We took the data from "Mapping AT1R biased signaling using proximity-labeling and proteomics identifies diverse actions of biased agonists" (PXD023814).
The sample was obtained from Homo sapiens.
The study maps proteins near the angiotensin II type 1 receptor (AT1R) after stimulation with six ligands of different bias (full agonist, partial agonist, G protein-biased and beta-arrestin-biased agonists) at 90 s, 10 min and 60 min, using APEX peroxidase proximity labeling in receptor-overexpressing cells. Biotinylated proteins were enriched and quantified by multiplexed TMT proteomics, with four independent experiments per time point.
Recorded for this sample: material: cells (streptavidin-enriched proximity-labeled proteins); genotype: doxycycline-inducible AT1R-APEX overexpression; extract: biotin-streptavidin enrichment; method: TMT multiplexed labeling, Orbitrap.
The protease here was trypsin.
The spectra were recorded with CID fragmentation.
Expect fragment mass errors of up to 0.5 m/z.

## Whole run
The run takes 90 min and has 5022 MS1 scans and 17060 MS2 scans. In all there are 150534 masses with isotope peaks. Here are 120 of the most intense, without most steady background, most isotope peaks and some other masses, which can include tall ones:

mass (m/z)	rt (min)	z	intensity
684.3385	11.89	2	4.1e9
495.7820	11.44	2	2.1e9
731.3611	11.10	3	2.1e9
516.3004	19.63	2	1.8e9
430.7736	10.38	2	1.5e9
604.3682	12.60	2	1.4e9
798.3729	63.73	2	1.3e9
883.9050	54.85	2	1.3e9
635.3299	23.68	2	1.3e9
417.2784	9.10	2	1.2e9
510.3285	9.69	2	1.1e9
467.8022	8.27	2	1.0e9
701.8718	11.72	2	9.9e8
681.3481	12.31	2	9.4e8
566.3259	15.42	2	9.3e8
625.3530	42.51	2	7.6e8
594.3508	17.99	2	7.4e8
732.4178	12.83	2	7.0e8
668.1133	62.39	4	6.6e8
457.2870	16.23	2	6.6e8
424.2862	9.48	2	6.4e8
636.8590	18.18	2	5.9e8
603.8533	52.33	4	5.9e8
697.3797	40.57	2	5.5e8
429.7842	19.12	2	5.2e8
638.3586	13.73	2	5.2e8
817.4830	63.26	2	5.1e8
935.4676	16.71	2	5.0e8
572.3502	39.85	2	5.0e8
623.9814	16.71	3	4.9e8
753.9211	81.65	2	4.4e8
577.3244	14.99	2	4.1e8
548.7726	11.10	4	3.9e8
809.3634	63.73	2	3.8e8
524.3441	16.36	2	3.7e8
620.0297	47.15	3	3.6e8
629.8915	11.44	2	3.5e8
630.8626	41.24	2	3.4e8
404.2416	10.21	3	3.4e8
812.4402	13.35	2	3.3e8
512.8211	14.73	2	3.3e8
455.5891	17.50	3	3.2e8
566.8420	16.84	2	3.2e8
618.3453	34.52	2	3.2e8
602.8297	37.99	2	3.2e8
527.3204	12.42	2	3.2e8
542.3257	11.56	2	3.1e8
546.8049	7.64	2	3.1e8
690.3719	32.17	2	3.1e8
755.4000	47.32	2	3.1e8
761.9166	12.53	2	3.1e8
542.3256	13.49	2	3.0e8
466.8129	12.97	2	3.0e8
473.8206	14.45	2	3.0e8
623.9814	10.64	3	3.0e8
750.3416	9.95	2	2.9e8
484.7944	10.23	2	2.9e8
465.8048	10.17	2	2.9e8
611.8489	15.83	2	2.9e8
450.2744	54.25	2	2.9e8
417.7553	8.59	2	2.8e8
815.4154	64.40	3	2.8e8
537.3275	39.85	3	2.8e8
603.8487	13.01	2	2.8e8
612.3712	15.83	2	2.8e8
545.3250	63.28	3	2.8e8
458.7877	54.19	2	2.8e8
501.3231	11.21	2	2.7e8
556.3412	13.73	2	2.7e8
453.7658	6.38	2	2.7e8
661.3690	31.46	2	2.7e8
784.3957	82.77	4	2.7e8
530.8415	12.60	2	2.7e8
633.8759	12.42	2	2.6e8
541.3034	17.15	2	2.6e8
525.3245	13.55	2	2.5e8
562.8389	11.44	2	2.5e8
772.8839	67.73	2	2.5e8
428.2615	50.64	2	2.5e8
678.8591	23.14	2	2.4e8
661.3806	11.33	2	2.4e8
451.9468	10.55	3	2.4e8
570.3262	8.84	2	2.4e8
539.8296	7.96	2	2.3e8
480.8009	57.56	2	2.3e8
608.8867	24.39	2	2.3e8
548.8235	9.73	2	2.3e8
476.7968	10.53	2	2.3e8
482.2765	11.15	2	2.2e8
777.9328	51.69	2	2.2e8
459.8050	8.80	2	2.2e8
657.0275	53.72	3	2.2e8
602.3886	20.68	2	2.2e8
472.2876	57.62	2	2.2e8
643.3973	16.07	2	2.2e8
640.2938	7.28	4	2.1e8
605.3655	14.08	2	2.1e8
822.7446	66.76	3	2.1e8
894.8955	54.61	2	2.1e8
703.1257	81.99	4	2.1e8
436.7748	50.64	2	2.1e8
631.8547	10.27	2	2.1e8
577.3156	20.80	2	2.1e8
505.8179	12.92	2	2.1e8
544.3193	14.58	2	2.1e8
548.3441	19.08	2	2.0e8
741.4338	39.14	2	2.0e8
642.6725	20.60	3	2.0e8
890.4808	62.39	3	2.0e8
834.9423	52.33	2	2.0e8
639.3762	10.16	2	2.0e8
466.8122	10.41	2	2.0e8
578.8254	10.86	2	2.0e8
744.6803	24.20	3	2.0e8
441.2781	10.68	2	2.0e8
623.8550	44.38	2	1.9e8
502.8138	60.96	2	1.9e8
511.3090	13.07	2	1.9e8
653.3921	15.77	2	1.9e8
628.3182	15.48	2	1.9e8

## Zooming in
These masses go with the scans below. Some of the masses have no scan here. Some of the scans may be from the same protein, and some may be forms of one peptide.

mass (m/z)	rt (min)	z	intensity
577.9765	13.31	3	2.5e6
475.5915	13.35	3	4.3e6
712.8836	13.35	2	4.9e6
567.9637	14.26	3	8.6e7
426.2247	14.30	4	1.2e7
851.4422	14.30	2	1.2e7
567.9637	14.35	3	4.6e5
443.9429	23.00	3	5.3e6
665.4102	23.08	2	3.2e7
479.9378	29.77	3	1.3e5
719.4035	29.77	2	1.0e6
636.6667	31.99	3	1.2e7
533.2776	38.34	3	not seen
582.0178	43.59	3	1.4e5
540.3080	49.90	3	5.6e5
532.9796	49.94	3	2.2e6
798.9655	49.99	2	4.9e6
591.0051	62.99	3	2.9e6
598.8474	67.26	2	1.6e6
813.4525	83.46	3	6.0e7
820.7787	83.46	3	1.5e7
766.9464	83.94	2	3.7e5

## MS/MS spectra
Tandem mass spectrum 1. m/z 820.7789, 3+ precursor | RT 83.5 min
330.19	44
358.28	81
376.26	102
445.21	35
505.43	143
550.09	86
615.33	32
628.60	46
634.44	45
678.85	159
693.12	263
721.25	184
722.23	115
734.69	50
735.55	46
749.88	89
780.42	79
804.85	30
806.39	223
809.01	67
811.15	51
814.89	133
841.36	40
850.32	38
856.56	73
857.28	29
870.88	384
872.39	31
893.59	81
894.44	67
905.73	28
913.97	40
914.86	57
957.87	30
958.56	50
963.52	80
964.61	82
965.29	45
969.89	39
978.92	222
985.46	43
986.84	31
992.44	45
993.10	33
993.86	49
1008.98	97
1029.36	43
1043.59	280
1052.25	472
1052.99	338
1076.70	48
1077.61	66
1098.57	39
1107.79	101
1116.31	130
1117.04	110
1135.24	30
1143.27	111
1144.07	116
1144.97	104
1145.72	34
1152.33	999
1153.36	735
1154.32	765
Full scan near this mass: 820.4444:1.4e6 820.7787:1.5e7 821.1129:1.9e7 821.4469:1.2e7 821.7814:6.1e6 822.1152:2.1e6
Candidate: (tmt)-QSTSFLVLQEILESEEK(tmt) with a sodium ion in place of a proton (+21.982 Da); the site is not settled, strong, 90%
Source protein: PDZ and LIM domain protein 1 (PDLIM1, O00151)
Peak assignments:
376.26  y1
505.43  y2
634.44  y3
721.25  y4
850.32  y5
963.52  y6
1076.70  y7
678.85  y9^2+
1008.98  y15^2+
1052.25  y16^2+
445.21  b2
780.42  b5
893.59  b6
992.44  b7
693.12  b10^2+
749.88  b11^2+
806.39  b12^2+
870.88  b13^2+
913.97  b14^2+
978.92  b15^2+
615.33  b4-H2O
330.19  a1
964.61  a7
358.28  b1 or y1-H2O
814.89  prec-H2O^3+

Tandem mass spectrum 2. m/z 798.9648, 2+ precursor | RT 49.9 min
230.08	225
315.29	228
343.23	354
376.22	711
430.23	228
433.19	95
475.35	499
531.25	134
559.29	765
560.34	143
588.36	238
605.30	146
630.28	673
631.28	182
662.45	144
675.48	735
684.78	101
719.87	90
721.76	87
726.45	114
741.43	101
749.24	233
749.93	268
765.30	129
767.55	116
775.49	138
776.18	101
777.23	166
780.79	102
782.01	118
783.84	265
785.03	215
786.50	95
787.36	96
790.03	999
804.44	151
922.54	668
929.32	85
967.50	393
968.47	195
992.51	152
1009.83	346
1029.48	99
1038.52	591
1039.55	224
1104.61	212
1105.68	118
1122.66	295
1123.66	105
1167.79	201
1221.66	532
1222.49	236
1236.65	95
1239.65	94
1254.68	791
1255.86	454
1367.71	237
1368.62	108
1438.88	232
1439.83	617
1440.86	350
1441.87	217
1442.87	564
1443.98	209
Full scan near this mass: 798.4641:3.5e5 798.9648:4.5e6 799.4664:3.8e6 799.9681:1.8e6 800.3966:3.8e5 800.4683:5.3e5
Candidate: (tmt)-ISEAYESLVK(tmt), very strong, 99%
Source protein: Angiomotin-like protein 1 (AMOTL1, Q8IY63)
Peak assignments:
376.22  y1
475.35  y2
588.36  y3
675.48  y4
804.44  y5
967.50  y6
1038.52  y7
1254.68  y9
343.23  b1
430.23  b2
559.29  b3
630.28  b4
922.54  b6
1122.66  b8
1221.66  b9
786.50  y5-H2O
1236.65  y9-H2O
775.49  b5-H2O
1104.61  b8-H2O
315.29  a1
531.25  a3
790.03  prec-H2O^2+
560.34  b3 13C
631.28  b4 13C
968.47  y6 13C
1039.55  y7 13C
1105.68  b8-H2O 13C
1123.66  b8 13C
1222.49  b9 13C
1255.86  y9 13C

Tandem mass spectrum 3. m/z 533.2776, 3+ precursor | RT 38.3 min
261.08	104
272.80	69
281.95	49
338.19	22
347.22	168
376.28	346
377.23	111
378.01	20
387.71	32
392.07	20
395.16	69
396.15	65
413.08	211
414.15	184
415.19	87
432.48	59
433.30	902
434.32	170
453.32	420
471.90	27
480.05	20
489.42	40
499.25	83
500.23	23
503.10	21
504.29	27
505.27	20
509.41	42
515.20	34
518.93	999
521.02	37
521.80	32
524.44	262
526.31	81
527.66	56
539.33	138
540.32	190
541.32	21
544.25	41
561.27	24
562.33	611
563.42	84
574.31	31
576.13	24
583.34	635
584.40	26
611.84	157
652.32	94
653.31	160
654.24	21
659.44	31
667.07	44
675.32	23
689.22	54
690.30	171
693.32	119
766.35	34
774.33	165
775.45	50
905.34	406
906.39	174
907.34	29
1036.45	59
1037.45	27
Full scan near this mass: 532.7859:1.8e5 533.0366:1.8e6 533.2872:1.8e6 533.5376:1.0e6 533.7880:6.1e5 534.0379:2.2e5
Candidate: (tmt)-VAVC(cam)DMMEGK(tmt), very strong, 99%
Source protein: Ubiquitin-conjugating enzyme E2 Z (UBE2Z, Q9H832)
Peak assignments:
376.28  y1
433.30  y2
562.33  y3
693.32  y4
347.22  y4^2+
413.08  y5^2+
499.25  b3
659.44  b4
774.33  b5
387.71  b5^2+
905.34  b6
453.32  b6^2+
1036.45  b7
518.93  b7^2+
583.34  b8^2+
611.84  b9^2+
544.25  y3-H2O
675.32  y4-H2O
377.23  y1 13C
434.32  y2 13C
500.23  b3 13C
563.42  y3 13C
775.45  b5 13C
906.39  b6 13C
1037.45  b7 13C

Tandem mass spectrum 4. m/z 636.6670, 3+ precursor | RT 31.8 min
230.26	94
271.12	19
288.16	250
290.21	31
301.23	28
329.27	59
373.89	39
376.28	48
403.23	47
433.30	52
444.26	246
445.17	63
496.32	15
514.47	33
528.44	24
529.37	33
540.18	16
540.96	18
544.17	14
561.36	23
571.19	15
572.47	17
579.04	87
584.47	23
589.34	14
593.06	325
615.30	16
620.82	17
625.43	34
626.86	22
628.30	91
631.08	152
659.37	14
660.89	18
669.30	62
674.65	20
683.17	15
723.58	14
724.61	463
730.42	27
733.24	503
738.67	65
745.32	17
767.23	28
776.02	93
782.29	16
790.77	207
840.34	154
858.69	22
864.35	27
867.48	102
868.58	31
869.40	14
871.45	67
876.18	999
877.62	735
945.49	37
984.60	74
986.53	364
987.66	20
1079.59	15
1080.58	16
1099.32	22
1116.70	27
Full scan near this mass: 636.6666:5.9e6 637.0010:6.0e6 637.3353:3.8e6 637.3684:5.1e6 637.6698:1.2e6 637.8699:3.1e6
Candidate: (tmt)-VDQSAVGFEYQGK(tmt) with a sodium ion in place of a proton (+21.982 Da); the site is not settled, strong, 90%
Source protein: Src substrate cortactin (CTTN, Q14247)
Peak assignments:
376.28  y1
433.30  y2
561.36  y3
724.61  y4
1079.59  y7
625.43  y9^2+
733.24  y11^2+
790.77  y12^2+
329.27  b1
444.26  b2
659.37  b4
730.42  b5
593.06  b9^2+
301.23  a1
631.08  prec-H2O^3+
445.17  b2 13C

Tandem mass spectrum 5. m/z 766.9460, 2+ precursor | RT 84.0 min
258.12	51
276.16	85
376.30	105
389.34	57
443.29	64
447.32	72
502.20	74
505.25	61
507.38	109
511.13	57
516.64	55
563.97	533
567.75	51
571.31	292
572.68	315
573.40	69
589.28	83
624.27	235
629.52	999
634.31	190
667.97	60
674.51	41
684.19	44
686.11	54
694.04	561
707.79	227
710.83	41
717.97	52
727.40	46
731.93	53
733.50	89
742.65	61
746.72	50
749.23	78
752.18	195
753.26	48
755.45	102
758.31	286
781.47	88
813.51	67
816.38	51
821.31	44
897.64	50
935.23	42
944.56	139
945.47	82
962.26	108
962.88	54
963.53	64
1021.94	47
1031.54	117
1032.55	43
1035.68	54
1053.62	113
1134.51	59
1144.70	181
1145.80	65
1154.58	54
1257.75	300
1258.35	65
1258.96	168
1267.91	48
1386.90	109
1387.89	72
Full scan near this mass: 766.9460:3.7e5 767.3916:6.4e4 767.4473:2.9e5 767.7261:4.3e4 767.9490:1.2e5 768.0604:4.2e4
Candidate: (tmt)-IEVPLYSLLEQ, strong, 90%
Source protein: Heat shock protein 105 kDa (HSPH1, Q92598)
Peak assignments:
276.16  y2
502.20  y4
589.28  y5
752.18  y6
571.31  b3
781.47  b5
944.56  b6
1031.54  b7
1144.70  b8
1257.75  b9
1386.90  b10
258.12  y2-H2O
753.26  y6 13C
1032.55  b7 13C
1145.80  b8 13C
1387.89  b10 13C

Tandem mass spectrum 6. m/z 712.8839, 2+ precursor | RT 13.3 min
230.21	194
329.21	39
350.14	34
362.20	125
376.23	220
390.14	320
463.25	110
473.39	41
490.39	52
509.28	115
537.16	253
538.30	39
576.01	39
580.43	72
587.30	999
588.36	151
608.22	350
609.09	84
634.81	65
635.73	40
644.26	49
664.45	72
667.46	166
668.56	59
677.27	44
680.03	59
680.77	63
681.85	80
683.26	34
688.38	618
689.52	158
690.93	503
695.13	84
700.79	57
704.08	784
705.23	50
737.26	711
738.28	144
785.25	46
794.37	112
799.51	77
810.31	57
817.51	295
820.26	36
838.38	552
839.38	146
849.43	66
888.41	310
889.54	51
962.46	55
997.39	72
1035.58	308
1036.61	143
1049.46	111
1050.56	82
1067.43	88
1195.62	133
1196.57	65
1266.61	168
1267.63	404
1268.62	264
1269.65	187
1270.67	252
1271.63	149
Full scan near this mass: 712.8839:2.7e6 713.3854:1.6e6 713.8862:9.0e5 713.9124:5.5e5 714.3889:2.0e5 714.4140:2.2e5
Candidate: (tmt)-C(cam)FAETPNK(tmt), very strong, 99%
Source protein: 116 kDa U5 small nuclear ribonucleoprotein component (EFTUD2, Q15029)
Peak assignments:
376.23  y1
490.39  y2
587.30  y3
688.38  y4
817.51  y5
888.41  y6
1035.58  y7
390.14  b1
537.16  b2
608.22  b3
737.26  b4
838.38  b5
1049.46  b7
799.51  y5-H2O
820.26  b5-H2O
362.20  a1
509.28  a2
810.31  a5
704.08  prec-H2O^2+
538.30  b2 13C
588.36  y3 13C
609.09  b3 13C
689.52  y4 13C
738.28  b4 13C
839.38  b5 13C
889.54  y6 13C
1036.61  y7 13C
1050.56  b7 13C

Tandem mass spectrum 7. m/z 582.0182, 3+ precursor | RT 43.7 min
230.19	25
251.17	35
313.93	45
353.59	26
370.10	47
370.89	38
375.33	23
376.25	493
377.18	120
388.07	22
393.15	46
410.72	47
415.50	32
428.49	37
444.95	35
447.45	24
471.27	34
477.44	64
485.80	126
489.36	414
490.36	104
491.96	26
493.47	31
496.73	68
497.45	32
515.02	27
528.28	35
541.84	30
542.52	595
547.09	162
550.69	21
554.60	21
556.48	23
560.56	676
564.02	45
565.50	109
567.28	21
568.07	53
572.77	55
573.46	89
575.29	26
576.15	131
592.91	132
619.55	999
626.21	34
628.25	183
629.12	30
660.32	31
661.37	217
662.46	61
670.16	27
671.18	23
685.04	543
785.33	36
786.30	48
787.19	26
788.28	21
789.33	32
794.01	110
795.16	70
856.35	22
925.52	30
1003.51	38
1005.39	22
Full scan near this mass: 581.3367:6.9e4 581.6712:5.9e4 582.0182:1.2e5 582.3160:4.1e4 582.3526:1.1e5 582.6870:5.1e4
Candidate: (tmt)-QQEGIANITALK(tmt), very strong, 99%
Source protein: Spectrin alpha chain, non-erythrocytic 1 (SPTAN1, Q13813)
Peak assignments:
376.25  y1
489.36  y2
560.56  y3
661.37  y4
444.95  y6^2+
565.50  y9^2+
785.33  b5
856.35  b6
485.80  b7^2+
542.52  b8^2+
592.91  b9^2+
628.25  b10^2+
685.04  b11^2+
619.55  b10-H2O^2+
576.15  prec-H2O^3+
377.18  y1 13C
490.36  y2 13C
662.46  y4 13C

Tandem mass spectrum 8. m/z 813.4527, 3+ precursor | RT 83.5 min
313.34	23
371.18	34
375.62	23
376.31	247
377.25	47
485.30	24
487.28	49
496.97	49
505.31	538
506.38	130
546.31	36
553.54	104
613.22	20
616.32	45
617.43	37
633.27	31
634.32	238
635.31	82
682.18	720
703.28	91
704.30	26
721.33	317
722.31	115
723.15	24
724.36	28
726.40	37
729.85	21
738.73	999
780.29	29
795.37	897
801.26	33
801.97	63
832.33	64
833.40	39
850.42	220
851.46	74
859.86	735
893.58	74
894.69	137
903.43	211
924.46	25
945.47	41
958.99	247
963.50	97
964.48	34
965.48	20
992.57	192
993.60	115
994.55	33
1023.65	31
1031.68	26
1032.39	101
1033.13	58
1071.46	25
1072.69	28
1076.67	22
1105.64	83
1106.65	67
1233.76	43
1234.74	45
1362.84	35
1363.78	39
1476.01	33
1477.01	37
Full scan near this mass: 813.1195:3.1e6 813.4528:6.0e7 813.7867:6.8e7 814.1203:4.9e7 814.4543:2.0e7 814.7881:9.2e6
Compared with scan 1, this peptide measures about 21.98 Da lighter. Recurring here: scan 1's b7, y1, y2, y3, y4, y5, y6 and y7. Moved by the same mass, divided by the ion's charge: scan 1's b10^2+ to 682.18, b11^2+ to 738.73, b12^2+ to 795.37, b13^2+ to 859.86.
Candidate: (tmt)-QSTSFLVLQEILESEEK(tmt), very strong, 99%
Source protein: PDZ and LIM domain protein 1 (PDLIM1, O00151)
Peak assignments:
376.31  y1
505.31  y2
634.32  y3
721.33  y4
850.42  y5
963.50  y6
1076.67  y7
546.31  b3
633.27  b4
780.29  b5
893.58  b6
992.57  b7
1105.64  b8
553.54  b8^2+
1233.76  b9
1362.84  b10
682.18  b10^2+
738.73  b11^2+
795.37  b12^2+
859.86  b13^2+
487.28  y2-H2O
703.28  y4-H2O
832.33  y5-H2O
945.47  y6-H2O
894.69  y13-H2O^2+ or b14-NH3^2+
903.43  y13^2+ or b14^2+
958.99  b15-H2O^2+ or b15-NH3^2+
1032.39  b16^2+ or y16-H2O^2+
377.25  y1 13C
506.38  y2 13C
635.31  y3 13C
704.30  y4-H2O 13C
722.31  y4 13C
851.46  y5 13C
964.48  y6 13C
993.60  b7 13C
1106.65  b8 13C

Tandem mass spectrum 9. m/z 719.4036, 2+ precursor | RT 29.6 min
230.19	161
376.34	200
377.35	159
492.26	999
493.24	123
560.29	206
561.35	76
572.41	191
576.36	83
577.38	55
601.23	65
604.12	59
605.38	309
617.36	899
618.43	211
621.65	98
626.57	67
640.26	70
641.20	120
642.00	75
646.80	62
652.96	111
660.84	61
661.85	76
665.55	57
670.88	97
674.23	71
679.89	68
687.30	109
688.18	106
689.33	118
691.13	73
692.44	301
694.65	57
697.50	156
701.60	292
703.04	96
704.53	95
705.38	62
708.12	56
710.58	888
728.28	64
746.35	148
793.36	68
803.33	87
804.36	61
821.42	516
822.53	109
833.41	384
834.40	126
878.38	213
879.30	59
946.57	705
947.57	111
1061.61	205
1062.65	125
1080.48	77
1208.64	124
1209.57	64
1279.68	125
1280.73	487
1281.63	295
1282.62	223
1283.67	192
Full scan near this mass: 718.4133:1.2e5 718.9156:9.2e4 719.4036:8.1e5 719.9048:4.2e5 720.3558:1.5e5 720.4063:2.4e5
Candidate: (tmt)-FDLSEGPSK(tmt), very strong, 99%
Source protein: F-BAR domain only protein 2 (FCHO2, Q0JRZ9)
Peak assignments:
376.34  y1
560.29  y3
617.36  y4
746.35  y5
833.41  y6
946.57  y7
1061.61  y8
492.26  b2
605.38  b3
692.44  b4
821.42  b5
878.38  b6
728.28  y5-H2O
674.23  b4-H2O
803.33  b5-H2O
793.36  a5
710.58  prec-H2O^2+
493.24  b2 13C
561.35  y3 13C
618.43  y4 13C
822.53  b5 13C
834.40  y6 13C
879.30  b6 13C
947.57  y7 13C
1062.65  y8 13C

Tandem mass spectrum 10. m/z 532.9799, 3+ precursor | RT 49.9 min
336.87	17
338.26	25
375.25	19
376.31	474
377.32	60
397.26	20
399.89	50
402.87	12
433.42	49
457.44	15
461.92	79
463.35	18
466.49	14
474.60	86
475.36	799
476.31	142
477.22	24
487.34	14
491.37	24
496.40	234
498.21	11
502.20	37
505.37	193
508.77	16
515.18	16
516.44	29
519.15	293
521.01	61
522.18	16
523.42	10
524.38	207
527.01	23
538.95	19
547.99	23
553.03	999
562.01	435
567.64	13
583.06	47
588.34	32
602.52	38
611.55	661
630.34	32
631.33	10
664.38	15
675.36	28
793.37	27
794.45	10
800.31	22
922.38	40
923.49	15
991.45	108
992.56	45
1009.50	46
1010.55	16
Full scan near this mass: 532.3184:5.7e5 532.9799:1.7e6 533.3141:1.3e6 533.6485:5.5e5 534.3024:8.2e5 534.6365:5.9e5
Same neutral mass as scan 2, at another charge and at about the same time. The peaks in common include that scan's b4, b6, y1, y2, y3 and y4.
Candidate: (tmt)-ISEAYESLVK(tmt), very strong, 99%
Source protein: Angiomotin-like protein 1 (AMOTL1, Q8IY63)
Peak assignments:
376.31  y1
475.36  y2
588.34  y3
675.36  y4
338.26  y4^2+
630.34  b4
793.37  b5
922.38  b6
461.92  b6^2+
1009.50  b7
505.37  b7^2+
562.01  b8^2+
611.55  b9^2+
991.45  b7-H2O
496.40  b7-H2O^2+
553.03  b8-H2O^2+
377.32  y1 13C
476.31  y2 13C
631.33  b4 13C
794.45  b5 13C
923.49  b6 13C
992.56  b7-H2O 13C
1010.55  b7 13C

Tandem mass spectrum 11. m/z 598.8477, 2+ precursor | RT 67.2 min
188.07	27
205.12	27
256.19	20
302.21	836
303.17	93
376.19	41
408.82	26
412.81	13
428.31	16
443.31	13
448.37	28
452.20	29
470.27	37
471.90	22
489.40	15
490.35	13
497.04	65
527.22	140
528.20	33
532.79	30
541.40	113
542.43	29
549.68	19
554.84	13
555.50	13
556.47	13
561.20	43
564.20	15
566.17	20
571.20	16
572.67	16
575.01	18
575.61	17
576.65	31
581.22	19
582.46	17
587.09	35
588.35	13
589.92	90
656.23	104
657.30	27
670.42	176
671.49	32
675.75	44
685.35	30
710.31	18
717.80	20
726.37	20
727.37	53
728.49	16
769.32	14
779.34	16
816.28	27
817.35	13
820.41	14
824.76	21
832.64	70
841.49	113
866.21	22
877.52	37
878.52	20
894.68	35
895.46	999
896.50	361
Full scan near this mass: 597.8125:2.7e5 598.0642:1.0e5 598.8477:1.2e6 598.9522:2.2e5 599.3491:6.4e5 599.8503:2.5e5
Candidate: (tmt)-VVLEGPAPW, very strong, 99%
Source protein: PDZ and LIM domain protein 7 (PDLIM7, Q9NR12)
Peak assignments:
205.12  y1
302.21  y2
470.27  y4
527.22  y5
656.23  y6
541.40  b3
670.42  b4
727.37  b5
895.46  b7
188.07  y1-NH3
452.20  y4-H2O
877.52  b7-H2O
589.92  prec-H2O^2+
528.20  y5 13C
542.43  b3 13C
657.30  y6 13C
671.49  b4 13C
728.49  b5 13C
878.52  b7-H2O 13C
896.50  b7 13C

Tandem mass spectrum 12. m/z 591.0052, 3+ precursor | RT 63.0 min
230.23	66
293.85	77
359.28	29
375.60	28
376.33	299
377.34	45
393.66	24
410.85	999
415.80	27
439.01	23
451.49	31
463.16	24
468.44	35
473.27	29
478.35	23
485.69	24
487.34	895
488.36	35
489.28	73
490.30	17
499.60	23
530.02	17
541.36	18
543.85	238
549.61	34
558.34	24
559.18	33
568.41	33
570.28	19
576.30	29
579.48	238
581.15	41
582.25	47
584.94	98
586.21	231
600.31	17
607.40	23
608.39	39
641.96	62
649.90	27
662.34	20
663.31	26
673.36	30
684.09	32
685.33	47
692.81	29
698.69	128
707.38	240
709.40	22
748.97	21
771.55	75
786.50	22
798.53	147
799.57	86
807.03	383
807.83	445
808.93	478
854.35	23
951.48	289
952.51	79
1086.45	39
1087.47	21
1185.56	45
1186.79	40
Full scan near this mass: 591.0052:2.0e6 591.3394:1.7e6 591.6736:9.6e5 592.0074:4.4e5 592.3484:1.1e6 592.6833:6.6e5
Candidate: (tmt)-ENLSYDLVPLK(tmt) and a sodium ion in place of a proton (+21.982 Da), position not fixed by the fragments, strong, 90%
Source protein: Heat shock protein 105 kDa (HSPH1, Q92598)
Peak assignments:
376.33  y1
489.28  y2
685.33  y4
798.53  y5
468.44  y6^2+
649.90  y9^2+
707.38  y10^2+
473.27  b2
673.36  b4
487.34  b6^2+
1086.45  b7
543.85  b7^2+
698.69  b10^2+
558.34  a3
586.21  b3 or y3
377.34  y1 13C
490.30  y2 13C
799.57  y5 13C
1087.47  b7 13C

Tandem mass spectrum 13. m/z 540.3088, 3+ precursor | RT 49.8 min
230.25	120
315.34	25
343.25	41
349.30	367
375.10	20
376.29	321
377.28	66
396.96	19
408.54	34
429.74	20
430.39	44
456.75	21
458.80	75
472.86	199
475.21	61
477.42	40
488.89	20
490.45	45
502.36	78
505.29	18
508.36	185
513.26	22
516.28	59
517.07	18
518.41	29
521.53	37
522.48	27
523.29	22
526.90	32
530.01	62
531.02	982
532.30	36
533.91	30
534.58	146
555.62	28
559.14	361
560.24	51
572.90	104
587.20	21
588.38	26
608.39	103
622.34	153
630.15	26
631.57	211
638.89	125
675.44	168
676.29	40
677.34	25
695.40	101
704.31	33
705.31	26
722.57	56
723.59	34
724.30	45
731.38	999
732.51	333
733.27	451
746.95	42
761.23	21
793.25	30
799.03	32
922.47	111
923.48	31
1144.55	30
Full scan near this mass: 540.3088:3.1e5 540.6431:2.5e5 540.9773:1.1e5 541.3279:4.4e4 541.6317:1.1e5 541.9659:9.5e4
Against scan 10, this peptide measures about 21.99 Da heavier. Recurring here: that scan's b5, y1, y2, y3 and y4. Shifted by that mass, divided by the ion's charge: scan 10's b6^2+ to 472.86, b7^2+ to 516.28, b8^2+ to 572.90, b9^2+ to 622.34.
Candidate: (tmt)-ISEAYESLVK(tmt) and a sodium ion in place of a proton (+21.982 Da), position not fixed by the fragments, strong, 90%
Source protein: Angiomotin-like protein 1 (AMOTL1, Q8IY63)
Peak assignments:
376.29  y1
475.21  y2
588.38  y3
675.44  y4
531.02  y7^2+
638.89  y9^2+
343.25  b1
430.39  b2
559.14  b3
793.25  b5
472.86  b6^2+
516.28  b7^2+
1144.55  b8
572.90  b8^2+
622.34  b9^2+
534.58  prec-H2O^3+
377.28  y1 13C
560.24  b3 13C
676.29  y4 13C

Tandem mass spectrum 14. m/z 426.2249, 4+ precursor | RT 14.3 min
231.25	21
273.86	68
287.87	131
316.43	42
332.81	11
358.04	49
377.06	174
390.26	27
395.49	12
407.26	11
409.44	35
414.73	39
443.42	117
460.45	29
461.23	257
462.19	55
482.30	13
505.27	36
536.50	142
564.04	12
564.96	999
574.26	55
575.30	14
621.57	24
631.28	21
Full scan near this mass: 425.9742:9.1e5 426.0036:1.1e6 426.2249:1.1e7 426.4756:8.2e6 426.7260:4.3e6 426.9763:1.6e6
Candidate: (tmt)-C(cam)ALGWDHQEK(tmt), very strong, 99%
Source protein: Src substrate cortactin (CTTN, Q14247)
Peak assignments:
505.27  y2
443.42  y5^2+
536.50  y6^2+
564.96  y7^2+
377.06  y7^3+
621.57  y8^2+
390.26  b1
461.23  b2
574.26  b3
287.87  b3^2+
631.28  b4
462.19  b2 13C
575.30  b3 13C

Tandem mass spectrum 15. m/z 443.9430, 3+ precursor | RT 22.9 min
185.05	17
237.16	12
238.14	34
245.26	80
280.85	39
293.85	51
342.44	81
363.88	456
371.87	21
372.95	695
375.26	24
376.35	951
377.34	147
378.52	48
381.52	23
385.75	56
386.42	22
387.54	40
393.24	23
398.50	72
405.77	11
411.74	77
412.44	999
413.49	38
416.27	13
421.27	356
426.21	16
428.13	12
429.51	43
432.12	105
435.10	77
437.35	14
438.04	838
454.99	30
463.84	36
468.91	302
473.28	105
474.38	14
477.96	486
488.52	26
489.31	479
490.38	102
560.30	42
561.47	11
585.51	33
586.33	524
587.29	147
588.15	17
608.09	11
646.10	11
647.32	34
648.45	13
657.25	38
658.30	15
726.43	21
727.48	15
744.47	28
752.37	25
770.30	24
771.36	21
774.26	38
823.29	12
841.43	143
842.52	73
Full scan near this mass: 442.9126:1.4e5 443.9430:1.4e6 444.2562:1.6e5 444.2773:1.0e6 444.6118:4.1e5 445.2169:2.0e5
Candidate: (tmt)-NELPSAIK(tmt), very strong, 99%
Source protein: Sodium-coupled neutral amino acid symporter 1 (SLC38A1, Q9H2H9)
Peak assignments:
376.35  y1
489.31  y2
245.26  y2^2+
560.30  y3
647.32  y4
744.47  y5
372.95  y5^2+
429.51  y6^2+
473.28  b2
586.33  b3
342.44  b4^2+
385.75  b5^2+
841.43  b6
421.27  b6^2+
477.96  b7^2+
726.43  y5-H2O
752.37  b5-H2O
412.44  b6-H2O^2+
468.91  b7-H2O^2+
438.04  prec-H2O^3+
377.34  y1 13C
474.38  b2 13C
490.38  y2 13C
561.47  y3 13C
587.29  b3 13C
648.45  y4 13C
842.52  b6 13C

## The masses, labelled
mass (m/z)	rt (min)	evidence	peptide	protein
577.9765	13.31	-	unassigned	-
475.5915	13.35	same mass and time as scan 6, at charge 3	(tmt)-C(cam)FAETPNK(tmt)	EFTUD2
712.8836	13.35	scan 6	(tmt)-C(cam)FAETPNK(tmt)	EFTUD2
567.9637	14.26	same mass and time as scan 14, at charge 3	(tmt)-C(cam)ALGWDHQEK(tmt)	CTTN
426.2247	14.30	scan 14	(tmt)-C(cam)ALGWDHQEK(tmt)	CTTN
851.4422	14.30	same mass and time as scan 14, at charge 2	(tmt)-C(cam)ALGWDHQEK(tmt)	CTTN
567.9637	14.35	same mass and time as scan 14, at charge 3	(tmt)-C(cam)ALGWDHQEK(tmt)	CTTN
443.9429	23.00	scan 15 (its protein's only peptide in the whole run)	(tmt)-NELPSAIK(tmt)	SLC38A1 (rests on one peptide)
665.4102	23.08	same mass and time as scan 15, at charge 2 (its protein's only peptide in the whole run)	(tmt)-NELPSAIK(tmt)	SLC38A1 (rests on one peptide)
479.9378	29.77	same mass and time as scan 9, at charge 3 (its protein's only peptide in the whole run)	(tmt)-FDLSEGPSK(tmt)	FCHO2 (rests on one peptide)
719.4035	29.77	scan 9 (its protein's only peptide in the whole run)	(tmt)-FDLSEGPSK(tmt)	FCHO2 (rests on one peptide)
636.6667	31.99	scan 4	(tmt)-VDQSAVGFEYQGK(tmt) and a sodium ion in place of a proton (+21.982 Da), position not fixed by the fragments	CTTN
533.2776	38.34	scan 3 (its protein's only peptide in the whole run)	(tmt)-VAVC(cam)DMMEGK(tmt)	UBE2Z (rests on one peptide)
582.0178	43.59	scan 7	(tmt)-QQEGIANITALK(tmt)	SPTAN1
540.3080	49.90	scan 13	(tmt)-ISEAYESLVK(tmt) with a sodium ion in place of a proton (+21.982 Da) (unlocalised)	AMOTL1
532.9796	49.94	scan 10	(tmt)-ISEAYESLVK(tmt)	AMOTL1
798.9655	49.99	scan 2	(tmt)-ISEAYESLVK(tmt)	AMOTL1
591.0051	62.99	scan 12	(tmt)-ENLSYDLVPLK(tmt) plus a sodium ion in place of a proton (+21.982 Da), site not determined	HSPH1
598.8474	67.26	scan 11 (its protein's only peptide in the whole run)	(tmt)-VVLEGPAPW	PDLIM7 (rests on one peptide)
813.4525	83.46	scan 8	(tmt)-QSTSFLVLQEILESEEK(tmt)	PDLIM1
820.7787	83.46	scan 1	(tmt)-QSTSFLVLQEILESEEK(tmt) with a sodium ion in place of a proton (+21.982 Da) (unlocalised)	PDLIM1
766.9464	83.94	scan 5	(tmt)-IEVPLYSLLEQ	HSPH1

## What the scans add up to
- Scans 4 and 14: 2 peptides of Src substrate cortactin (CTTN, Q14247). These scans cover residues 132-144 and 246-255 of its 550 residues.
- Scans 5 and 12: 2 peptides of Heat shock protein 105 kDa (HSPH1, Q92598). These scans cover residues 85-95 and 317-327 of its 858 residues.